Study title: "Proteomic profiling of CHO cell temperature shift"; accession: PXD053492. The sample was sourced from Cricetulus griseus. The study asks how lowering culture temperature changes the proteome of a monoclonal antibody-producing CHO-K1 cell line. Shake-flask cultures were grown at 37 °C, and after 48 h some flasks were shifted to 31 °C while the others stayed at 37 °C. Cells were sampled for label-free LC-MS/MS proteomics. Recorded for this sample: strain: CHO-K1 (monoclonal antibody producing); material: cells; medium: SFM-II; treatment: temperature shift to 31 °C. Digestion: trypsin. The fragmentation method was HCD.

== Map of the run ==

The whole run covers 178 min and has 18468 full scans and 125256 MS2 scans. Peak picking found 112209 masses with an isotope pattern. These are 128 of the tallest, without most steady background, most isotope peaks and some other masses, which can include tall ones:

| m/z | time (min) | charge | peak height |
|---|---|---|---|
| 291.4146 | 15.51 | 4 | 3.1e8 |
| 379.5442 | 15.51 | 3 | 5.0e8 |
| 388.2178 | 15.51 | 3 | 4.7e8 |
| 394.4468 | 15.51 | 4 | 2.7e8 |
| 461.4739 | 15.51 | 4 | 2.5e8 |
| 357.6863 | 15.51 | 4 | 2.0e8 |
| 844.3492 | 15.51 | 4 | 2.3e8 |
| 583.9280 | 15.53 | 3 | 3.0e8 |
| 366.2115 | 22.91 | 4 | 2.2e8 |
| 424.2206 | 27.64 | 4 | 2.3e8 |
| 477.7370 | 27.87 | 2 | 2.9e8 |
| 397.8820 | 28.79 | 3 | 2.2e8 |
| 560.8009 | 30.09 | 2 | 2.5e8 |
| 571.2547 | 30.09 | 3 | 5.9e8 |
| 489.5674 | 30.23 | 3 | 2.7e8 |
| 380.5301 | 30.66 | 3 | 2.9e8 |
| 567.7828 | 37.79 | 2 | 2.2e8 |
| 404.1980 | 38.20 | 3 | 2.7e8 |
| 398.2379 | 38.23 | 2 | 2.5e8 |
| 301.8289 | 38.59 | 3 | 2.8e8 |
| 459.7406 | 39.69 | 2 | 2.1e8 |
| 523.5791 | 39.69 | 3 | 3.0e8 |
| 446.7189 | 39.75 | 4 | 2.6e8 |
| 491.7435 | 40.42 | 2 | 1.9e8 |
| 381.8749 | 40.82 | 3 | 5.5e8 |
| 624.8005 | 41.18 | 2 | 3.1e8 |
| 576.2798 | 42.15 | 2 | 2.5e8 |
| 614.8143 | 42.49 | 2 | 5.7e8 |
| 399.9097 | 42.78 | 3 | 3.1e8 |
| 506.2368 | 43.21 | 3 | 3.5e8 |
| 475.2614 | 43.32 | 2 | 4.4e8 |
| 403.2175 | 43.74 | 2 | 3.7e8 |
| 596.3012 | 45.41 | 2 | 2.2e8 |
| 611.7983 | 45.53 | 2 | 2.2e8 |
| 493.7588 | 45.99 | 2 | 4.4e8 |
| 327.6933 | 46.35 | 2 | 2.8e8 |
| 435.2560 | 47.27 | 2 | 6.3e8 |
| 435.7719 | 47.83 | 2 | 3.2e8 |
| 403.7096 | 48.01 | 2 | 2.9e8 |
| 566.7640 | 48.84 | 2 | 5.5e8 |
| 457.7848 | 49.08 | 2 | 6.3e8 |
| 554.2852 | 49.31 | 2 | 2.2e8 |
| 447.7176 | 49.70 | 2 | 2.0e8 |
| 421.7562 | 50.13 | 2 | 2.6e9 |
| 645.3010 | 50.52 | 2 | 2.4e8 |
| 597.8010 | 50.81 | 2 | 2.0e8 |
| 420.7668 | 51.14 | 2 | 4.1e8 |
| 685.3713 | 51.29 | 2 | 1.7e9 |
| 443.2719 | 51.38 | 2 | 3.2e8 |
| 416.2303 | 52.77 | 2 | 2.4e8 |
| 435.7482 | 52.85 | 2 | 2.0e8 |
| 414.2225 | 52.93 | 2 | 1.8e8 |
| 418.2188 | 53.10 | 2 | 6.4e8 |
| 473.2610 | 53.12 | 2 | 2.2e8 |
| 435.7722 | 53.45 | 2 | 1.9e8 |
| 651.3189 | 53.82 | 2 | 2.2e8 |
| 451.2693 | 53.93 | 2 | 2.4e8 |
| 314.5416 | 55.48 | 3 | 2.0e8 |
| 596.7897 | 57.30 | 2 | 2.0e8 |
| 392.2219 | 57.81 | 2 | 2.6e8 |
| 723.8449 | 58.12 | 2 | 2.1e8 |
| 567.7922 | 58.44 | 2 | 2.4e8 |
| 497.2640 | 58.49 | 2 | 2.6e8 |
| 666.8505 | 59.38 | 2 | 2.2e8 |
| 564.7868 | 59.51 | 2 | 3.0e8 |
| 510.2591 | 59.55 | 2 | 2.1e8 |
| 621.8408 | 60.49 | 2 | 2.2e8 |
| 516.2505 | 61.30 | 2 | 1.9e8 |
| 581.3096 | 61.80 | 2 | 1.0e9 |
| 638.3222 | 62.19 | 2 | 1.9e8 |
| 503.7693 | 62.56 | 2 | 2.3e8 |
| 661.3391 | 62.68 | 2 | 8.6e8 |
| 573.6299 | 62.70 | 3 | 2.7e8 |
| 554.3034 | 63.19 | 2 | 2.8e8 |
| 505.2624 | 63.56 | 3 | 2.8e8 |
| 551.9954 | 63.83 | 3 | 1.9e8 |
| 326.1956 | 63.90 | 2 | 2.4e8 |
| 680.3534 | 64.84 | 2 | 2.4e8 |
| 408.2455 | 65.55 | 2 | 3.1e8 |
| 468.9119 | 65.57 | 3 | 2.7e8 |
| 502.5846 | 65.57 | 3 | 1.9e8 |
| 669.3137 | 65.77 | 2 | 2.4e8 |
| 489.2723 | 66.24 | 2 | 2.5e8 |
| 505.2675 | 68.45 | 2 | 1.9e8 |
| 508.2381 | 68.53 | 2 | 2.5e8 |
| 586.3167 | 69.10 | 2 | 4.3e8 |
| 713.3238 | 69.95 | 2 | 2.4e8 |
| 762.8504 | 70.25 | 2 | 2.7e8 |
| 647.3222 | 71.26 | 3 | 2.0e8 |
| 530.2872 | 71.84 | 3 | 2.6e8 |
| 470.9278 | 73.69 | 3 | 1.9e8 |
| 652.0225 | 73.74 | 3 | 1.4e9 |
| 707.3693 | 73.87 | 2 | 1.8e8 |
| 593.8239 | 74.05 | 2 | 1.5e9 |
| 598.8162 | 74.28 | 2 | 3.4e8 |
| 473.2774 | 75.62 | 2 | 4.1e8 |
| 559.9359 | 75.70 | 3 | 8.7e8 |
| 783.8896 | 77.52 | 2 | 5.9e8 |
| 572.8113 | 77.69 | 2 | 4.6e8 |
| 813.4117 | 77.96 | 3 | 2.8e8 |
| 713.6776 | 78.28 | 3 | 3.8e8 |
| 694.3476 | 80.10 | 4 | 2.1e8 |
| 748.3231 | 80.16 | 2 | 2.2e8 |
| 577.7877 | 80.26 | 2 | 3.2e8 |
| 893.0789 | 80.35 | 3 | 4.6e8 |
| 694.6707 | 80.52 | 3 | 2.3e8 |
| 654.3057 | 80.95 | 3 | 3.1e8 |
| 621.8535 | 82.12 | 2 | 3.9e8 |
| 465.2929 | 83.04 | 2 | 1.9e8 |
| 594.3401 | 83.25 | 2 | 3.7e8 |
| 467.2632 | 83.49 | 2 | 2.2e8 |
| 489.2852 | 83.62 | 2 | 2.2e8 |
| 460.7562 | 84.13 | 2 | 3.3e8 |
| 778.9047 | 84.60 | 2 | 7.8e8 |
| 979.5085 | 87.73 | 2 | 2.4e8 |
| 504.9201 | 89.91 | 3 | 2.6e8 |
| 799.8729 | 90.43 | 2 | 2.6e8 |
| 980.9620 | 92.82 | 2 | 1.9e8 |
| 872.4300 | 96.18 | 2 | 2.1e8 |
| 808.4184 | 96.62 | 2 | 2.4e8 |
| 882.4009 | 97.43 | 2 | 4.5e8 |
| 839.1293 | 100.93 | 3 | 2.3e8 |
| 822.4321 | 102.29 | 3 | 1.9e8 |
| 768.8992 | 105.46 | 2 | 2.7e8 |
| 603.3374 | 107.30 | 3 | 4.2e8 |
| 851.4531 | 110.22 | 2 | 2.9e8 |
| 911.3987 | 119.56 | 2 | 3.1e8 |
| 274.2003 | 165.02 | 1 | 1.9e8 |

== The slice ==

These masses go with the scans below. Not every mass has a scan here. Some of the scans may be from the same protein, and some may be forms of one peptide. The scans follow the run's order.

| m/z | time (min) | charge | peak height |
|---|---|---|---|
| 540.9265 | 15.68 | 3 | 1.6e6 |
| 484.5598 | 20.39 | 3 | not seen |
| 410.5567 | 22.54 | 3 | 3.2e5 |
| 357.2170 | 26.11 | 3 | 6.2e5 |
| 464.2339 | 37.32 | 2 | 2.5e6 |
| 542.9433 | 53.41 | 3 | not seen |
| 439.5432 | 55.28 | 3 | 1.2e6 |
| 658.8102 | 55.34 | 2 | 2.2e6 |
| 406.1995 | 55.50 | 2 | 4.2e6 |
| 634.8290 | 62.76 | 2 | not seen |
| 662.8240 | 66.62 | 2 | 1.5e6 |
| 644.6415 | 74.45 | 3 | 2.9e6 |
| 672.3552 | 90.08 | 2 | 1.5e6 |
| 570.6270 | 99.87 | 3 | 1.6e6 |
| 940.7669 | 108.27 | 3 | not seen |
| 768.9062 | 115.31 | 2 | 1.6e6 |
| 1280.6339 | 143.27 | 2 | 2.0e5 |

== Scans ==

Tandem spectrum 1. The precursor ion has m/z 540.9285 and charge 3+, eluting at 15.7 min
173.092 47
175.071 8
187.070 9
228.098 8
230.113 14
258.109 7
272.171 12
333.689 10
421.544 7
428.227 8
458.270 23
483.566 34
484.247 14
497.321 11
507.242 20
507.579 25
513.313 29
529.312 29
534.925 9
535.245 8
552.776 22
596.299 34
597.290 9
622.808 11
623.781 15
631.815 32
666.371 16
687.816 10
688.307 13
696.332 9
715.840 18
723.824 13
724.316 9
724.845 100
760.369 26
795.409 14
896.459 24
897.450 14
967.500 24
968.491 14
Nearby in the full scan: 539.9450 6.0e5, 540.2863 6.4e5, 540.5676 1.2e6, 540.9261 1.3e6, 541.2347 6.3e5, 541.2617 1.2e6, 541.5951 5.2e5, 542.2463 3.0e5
Plausible peptides:
- TAGEASHATEHASVPR (99%)
Identified fragments:
mz,ion
272.171,y2
458.270,y4
529.312,y5
666.371,y6
333.689,y6 2+
795.409,y7
896.459,y8
967.500,y9
484.247,y9 2+
552.776,y10 2+
596.299,y11 2+
631.815,y12 2+
696.332,y13 2+
724.845,y14 2+
483.566,y14 3+
760.369,y15 2+
507.242,y15 3+
173.092,b2
230.113,b3
723.824,b15 2+
622.808,y12-H2O 2+
687.816,y13-NH3 2+
715.840,y14-H2O 2+
534.925,prec-H2O 3+
535.245,prec-NH3 3+
187.070,int GE
258.109,int AGE
507.579,y15 3+ 13C

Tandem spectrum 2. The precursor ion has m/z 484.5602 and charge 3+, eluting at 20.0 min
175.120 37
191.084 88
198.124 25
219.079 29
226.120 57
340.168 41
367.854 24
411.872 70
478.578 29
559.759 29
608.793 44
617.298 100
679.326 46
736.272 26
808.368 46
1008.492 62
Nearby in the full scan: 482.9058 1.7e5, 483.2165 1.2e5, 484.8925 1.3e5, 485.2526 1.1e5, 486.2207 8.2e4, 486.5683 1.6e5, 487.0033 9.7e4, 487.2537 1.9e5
Plausible peptides:
- SMPQSLEGGGSHHK (90%)
Identified fragments:
mz,ion
679.326,y7
340.168,y7 2+
808.368,y8
1008.492,y10
617.298,y12 2+
411.872,y12 3+
219.079,b2
608.793,y12-NH3 2+
191.084,a2
198.124,int PQ-CO
226.120,int PQ

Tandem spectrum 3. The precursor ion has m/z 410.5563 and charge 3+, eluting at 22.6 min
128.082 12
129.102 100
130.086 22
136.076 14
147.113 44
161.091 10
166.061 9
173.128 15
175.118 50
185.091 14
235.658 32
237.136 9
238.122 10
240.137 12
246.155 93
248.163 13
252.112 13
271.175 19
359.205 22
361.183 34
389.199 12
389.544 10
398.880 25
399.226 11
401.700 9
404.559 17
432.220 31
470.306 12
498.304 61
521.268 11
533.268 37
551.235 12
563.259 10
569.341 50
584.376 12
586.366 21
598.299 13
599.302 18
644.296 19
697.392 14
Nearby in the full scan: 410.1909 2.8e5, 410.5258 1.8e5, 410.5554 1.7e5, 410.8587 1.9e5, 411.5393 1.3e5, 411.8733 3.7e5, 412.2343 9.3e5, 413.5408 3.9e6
Plausible peptides:
- IREVAQTADAR (99%)
Identified fragments:
mz,ion
175.118,y1
246.155,y2
361.183,y3
432.220,y4
533.268,y5
498.304,b4
569.341,b5
697.392,b6
644.296,y6-NH3
470.306,a4
404.559,prec-H2O 3+

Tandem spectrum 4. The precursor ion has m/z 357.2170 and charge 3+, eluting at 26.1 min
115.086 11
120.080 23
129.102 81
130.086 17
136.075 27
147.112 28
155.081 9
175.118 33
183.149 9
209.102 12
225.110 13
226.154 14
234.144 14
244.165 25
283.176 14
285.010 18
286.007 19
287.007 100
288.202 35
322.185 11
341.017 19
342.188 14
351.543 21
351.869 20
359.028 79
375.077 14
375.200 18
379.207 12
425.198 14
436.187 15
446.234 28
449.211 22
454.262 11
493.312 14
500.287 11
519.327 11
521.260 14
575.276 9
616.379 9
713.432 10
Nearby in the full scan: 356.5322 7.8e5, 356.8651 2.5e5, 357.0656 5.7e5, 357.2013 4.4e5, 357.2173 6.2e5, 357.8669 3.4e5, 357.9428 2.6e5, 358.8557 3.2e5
Plausible peptides:
- KVEPPFKPK (99%)
Identified fragments:
mz,ion
147.112,y1
244.165,y2
519.327,y4
616.379,y5
713.432,y6
454.262,b4
129.102,y1-H2O
130.086,y1-NH3
351.543,prec-NH3 3+
120.080,imm. F
Looks chimeric with: KPGPLEAAER, 3+, precursor 356.53. Ions: y1 175.118, b2 226.154, b3 283.176, y3 375.200, y4 446.234, b5 493.312, y5 575.276

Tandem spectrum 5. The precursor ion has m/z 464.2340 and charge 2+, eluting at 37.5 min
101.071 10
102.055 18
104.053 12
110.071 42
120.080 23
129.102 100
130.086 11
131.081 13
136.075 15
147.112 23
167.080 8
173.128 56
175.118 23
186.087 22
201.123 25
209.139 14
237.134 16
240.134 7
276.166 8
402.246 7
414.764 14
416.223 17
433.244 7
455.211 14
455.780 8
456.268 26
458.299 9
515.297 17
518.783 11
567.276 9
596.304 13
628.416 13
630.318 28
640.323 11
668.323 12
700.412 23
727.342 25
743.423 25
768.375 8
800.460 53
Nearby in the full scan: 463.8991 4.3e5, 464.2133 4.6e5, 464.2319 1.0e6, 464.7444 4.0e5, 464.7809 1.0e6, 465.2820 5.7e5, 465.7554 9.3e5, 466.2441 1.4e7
Plausible peptides:
- SLMYSAQK (99%)
Identified fragments:
mz,ion
147.112,y1
433.244,y4
596.304,y5
727.342,y6
201.123,b2
129.102,y1-H2O
130.086,y1-NH3
173.128,a2
101.071,imm. Q
104.053,imm. M
136.075,imm. Y

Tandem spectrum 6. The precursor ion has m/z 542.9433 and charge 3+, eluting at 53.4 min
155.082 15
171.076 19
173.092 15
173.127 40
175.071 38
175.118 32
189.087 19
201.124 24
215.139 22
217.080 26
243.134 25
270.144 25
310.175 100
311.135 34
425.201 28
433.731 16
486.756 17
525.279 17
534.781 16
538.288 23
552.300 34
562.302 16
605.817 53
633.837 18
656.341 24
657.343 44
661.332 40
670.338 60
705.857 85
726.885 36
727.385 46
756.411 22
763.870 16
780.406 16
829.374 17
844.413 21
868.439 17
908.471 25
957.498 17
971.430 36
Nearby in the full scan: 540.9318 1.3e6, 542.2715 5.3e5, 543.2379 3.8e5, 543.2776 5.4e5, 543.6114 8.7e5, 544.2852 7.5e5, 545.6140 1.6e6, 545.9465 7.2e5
Plausible peptides:
- SSLESSKQELIDYK (99%)
Identified fragments:
mz,ion
310.175,y2
425.201,y3
538.288,y4
780.406,y6
908.471,y7
562.302,y9 2+
605.817,y10 2+
670.338,y11 2+
726.885,y12 2+
175.071,b2
661.332,y11-H2O 2+
270.144,b3-H2O
727.385,y12 2+ 13C

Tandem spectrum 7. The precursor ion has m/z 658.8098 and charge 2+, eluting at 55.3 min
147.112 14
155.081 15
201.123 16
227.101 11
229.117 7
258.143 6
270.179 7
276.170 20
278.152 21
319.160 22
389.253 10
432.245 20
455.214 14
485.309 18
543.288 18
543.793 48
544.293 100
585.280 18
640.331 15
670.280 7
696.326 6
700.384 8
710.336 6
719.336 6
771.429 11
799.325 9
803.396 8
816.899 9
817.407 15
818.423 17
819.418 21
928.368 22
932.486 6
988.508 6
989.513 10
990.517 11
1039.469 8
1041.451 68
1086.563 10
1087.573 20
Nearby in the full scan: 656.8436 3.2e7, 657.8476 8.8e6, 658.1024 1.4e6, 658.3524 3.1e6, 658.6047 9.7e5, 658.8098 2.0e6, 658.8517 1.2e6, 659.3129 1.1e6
Plausible peptides:
- FKLEENYDMK (99%)
Identified fragments:
mz,ion
147.112,y1
278.152,y2
670.280,y5
799.325,y6
928.368,y7
1041.451,y8
585.280,y9 2+
276.170,b2
389.253,b3
1039.469,b8

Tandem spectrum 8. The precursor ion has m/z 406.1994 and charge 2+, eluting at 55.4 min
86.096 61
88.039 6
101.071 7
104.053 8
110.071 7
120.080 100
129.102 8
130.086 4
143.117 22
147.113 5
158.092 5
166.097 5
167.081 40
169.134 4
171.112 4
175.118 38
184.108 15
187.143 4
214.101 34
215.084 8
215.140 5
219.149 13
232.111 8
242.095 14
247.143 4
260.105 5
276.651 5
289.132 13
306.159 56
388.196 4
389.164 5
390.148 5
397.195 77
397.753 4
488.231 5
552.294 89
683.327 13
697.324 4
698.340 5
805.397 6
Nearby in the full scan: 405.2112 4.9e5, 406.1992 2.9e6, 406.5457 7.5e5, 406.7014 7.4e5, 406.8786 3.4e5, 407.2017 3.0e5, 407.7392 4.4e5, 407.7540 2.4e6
Plausible peptides: no peptide assigned

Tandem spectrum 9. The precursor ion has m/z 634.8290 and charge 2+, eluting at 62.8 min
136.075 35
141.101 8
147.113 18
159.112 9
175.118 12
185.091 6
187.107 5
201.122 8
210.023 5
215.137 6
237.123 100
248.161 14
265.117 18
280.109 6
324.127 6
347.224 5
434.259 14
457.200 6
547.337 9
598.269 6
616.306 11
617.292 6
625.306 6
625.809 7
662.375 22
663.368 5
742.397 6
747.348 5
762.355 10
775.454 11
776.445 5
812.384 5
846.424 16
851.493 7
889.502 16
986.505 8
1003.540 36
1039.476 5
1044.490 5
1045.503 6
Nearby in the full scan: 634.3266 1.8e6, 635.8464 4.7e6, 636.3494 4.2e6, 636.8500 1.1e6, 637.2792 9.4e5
Plausible peptides:
- TYNNLDISVTK as its M+1 isotope (99%)
Identified fragments:
mz,ion
147.113,y1
248.161,y2
347.224,y3
434.259,y4
547.337,y5
662.375,y6
775.454,y7
889.502,y8
1003.540,y9
265.117,b2
986.505,y9-NH3
237.123,a2
625.809,prec-NH3 2+
159.112,int SV-CO
187.107,int SV
201.122,int IS
457.200,int NNLD
136.075,imm. Y

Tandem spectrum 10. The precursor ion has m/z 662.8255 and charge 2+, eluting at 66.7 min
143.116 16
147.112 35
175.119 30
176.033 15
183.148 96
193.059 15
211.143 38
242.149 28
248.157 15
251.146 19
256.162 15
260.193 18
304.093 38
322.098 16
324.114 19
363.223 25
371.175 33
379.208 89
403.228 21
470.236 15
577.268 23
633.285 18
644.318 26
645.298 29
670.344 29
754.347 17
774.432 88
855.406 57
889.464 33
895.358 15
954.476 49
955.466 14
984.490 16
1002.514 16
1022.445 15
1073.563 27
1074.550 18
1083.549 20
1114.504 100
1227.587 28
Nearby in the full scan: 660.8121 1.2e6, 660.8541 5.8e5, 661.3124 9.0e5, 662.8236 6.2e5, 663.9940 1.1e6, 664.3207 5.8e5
Plausible peptides:
- PLC(+57.02)VTEETFTK (99%)
Identified fragments:
mz,ion
147.112,y1
248.157,y2
855.406,y7
954.476,y8
1114.504,y9
1227.587,y10
211.143,b2
371.175,b3
470.236,b4
183.148,a2

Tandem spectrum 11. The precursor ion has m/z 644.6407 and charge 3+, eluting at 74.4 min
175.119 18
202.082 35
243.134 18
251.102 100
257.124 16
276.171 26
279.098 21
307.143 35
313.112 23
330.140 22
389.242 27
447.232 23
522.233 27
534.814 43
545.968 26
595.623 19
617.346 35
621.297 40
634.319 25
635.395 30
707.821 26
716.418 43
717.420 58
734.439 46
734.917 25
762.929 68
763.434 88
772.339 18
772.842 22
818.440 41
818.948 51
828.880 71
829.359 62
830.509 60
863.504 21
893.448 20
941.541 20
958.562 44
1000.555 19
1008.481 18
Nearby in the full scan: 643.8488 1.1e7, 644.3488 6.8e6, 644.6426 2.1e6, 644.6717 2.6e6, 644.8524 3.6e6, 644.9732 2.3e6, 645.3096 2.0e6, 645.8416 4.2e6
Plausible peptides:
- FKLEENYDMKDVLC(+57.02)K (99%)
Identified fragments:
mz,ion
307.143,y2
634.319,y5
893.448,y7
447.232,y7 2+
1008.481,y8
707.821,y11 2+
772.339,y12 2+
828.880,y13 2+
595.623,y14 3+
276.171,b2
772.842,y12 2+ 13C

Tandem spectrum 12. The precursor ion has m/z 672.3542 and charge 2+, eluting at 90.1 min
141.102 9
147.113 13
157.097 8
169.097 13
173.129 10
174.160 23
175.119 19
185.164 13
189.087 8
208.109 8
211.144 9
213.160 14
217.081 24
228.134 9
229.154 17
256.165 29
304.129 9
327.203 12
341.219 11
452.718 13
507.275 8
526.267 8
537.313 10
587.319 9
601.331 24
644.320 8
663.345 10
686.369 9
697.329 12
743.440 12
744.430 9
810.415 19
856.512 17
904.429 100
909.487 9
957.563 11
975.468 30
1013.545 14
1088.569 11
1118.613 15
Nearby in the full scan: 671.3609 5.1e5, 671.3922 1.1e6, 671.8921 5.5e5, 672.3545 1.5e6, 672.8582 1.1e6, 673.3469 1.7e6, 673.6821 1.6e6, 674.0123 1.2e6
Plausible peptides:
- GVVLAPYGPEWR (99%)
Identified fragments:
mz,ion
175.119,y1
644.320,y5
904.429,y7
452.718,y7 2+
975.468,y8
157.097,b2
256.165,b3

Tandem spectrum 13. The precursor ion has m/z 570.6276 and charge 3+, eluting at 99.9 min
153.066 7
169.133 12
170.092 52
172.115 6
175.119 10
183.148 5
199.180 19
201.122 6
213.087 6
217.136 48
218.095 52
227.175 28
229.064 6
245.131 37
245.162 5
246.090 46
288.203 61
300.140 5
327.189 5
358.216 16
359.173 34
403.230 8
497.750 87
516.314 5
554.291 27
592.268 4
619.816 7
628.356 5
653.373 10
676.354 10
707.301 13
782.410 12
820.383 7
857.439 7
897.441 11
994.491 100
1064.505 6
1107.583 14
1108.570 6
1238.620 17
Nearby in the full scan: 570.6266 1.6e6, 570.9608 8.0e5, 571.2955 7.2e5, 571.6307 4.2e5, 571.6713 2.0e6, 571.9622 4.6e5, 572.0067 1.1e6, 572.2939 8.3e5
Plausible peptides:
- NMIIMLPDEHIDLR (99%)
Identified fragments:
mz,ion
175.119,y1
288.203,y2
403.230,y3
516.314,y4
653.373,y5
327.189,y5 2+
782.410,y6
897.441,y7
994.491,y8
497.750,y8 2+
1107.583,y9
554.291,y9 2+
1238.620,y10
619.816,y10 2+
676.354,y11 2+
246.090,b2
359.173,b3
229.064,b2-NH3
218.095,a2
199.180,int II-CO
213.087,int PD
217.136,int MI-CO
227.175,int II
245.131,int MI
358.216,int MII
592.268,int PDEHI
707.301,int PDEHID

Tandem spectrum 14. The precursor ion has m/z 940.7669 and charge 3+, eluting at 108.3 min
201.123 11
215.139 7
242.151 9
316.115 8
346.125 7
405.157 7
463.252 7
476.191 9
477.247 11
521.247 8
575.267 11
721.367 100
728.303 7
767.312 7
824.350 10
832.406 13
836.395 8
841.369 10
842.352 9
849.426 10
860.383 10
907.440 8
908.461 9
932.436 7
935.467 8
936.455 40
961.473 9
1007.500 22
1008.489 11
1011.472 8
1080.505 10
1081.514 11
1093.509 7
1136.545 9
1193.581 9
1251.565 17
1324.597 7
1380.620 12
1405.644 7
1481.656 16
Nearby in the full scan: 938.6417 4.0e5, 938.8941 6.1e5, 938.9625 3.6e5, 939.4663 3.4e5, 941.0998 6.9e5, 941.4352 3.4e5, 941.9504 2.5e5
Plausible peptides:
- ISFNSYELGSLQTEDEASQPFC(+57.02)AVK (99%)
Identified fragments:
mz,ion
477.247,y4
721.367,y6
849.426,y7
936.455,y8
1007.500,y9
1136.545,y10
1251.565,y11
1380.620,y12
1481.656,y13
201.123,b2
841.369,b7
1011.472,b9
832.406,y7-NH3
824.350,b7-NH3
1080.505,b10-H2O
1193.581,b11-H2O
242.151,int LQ
316.115,int DEA
346.125,int TED
405.157,int PFC(+57.02)
575.267,int PFC(+57.02)AV
1081.514,b10-H2O 13C

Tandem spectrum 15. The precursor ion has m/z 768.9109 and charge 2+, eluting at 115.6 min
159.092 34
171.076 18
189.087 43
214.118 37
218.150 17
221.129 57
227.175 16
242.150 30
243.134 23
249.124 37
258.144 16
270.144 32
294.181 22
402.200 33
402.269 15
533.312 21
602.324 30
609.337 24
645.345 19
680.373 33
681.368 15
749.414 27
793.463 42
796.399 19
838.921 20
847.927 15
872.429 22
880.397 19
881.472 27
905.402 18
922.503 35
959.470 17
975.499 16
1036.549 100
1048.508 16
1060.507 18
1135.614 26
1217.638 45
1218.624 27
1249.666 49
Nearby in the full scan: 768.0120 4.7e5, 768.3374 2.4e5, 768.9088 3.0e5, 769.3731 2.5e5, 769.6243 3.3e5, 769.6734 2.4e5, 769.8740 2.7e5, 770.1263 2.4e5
Plausible peptides:
- TSVNVNEIFMAIAK (90%)
Identified fragments:
mz,ion
218.150,y2
402.269,y4
533.312,y5
680.373,y6
793.463,y7
922.503,y8
1036.549,y9
1135.614,y10
1249.666,y11
189.087,b2
402.200,b4
171.076,b2-H2O
270.144,b3-H2O
214.118,int VN
243.134,int EI

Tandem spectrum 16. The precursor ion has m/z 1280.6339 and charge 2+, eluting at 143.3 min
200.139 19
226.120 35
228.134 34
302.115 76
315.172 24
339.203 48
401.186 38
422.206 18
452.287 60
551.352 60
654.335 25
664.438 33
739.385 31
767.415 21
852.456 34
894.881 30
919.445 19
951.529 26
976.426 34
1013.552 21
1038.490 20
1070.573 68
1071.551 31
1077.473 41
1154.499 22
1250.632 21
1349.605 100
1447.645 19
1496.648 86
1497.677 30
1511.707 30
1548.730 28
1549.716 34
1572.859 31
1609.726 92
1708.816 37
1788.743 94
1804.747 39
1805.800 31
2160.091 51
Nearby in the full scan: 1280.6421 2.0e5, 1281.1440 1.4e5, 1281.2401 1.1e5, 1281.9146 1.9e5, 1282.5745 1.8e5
Plausible peptides:
- (+42.01)-MQVPQLLVLFGSQTGTAQDEAER (90%)
Identified fragments:
mz,ion
976.426,y9
1077.473,y10
1349.605,y13
1496.648,y14
1609.726,y15
1708.816,y16
2160.091,y20
302.115,b2
401.186,b3
739.385,b6
852.456,b7
951.529,b8
1071.551,y20-H2O 2+
200.139,int QV-CO
228.134,int QV
339.203,int PQL
452.287,int PQLL
551.352,int PQLLV
664.438,int PQLLVL

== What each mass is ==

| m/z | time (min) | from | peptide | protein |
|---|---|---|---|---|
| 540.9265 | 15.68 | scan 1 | TAGEASHATEHASVPR | Golga5 |
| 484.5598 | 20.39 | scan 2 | SMPQSLEGGGSHHK | Heterogeneous nuclear ribonucleoprotein L-like (A0A8C2MBH9) |
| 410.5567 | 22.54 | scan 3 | IREVAQTADAR | Plcg1 |
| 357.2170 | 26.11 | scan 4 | KVEPPFKPK | Prkcd |
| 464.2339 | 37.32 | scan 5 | SLMYSAQK | Plcg1 |
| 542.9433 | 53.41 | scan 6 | SSLESSKQELIDYK | Golga5 |
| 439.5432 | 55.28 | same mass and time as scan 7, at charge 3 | FKLEENYDMK | Serpin B6 (A0A8C2M7B0) |
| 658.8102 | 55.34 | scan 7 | FKLEENYDMK | Serpin B6 (A0A8C2M7B0) |
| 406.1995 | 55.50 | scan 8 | no label | - |
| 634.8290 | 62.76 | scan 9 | TYNNLDISVTK as its M+1 isotope | Prkag1 |
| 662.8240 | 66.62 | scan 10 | PLC(+57.02)VTEETFTK | Heterogeneous nuclear ribonucleoprotein L-like (A0A8C2MBH9) |
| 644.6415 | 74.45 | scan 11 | FKLEENYDMKDVLC(+57.02)K | Serpin B6 (A0A8C2M7B0) |
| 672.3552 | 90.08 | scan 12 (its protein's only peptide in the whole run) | GVVLAPYGPEWR | Cytochrome P450 (A0A9J7FKJ9) (rests on one peptide) |
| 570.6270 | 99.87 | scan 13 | NMIIMLPDEHIDLR | Serpin B6 (A0A8C2M7B0) |
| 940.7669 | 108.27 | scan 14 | ISFNSYELGSLQTEDEASQPFC(+57.02)AVK | Prkcd |
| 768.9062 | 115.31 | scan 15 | TSVNVNEIFMAIAK | Rab5a |
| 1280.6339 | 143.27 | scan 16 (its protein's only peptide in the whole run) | (+42.01)-MQVPQLLVLFGSQTGTAQDEAER | Ndor1 (rests on one peptide) |

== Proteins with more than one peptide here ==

- Scans 1 and 6: 2 peptides of Golgin subfamily A member 5 (Golga5, G3I1H4). These scans cover residues 90-105 and 421-434 of its 733 residues.
- Scans 2 and 10: 2 peptides of Heterogeneous nuclear ribonucleoprotein L-like (A0A8C2MBH9). These scans cover residues 112-125 and 516-526 of its 596 residues.
- Scans 3 and 5: 2 peptides of 1-phosphatidylinositol 4,5-bisphosphate phosphodiesterase gamma (Plcg1, A0A9J7K9A8). These scans cover residues 219-226 and 927-937 of its 1320 residues.
- Scans 4 and 14: 2 peptides of protein kinase C (Prkcd, A0A9J7F2F1). These scans cover residues 7-31 and 641-649 of its 702 residues.
- Scans 7, 11 and 13: 3 peptides of Serpin B6 (LOC100760352, A0A8C2M7B0). These scans cover residues 252-265 and 297-311 of its 399 residues.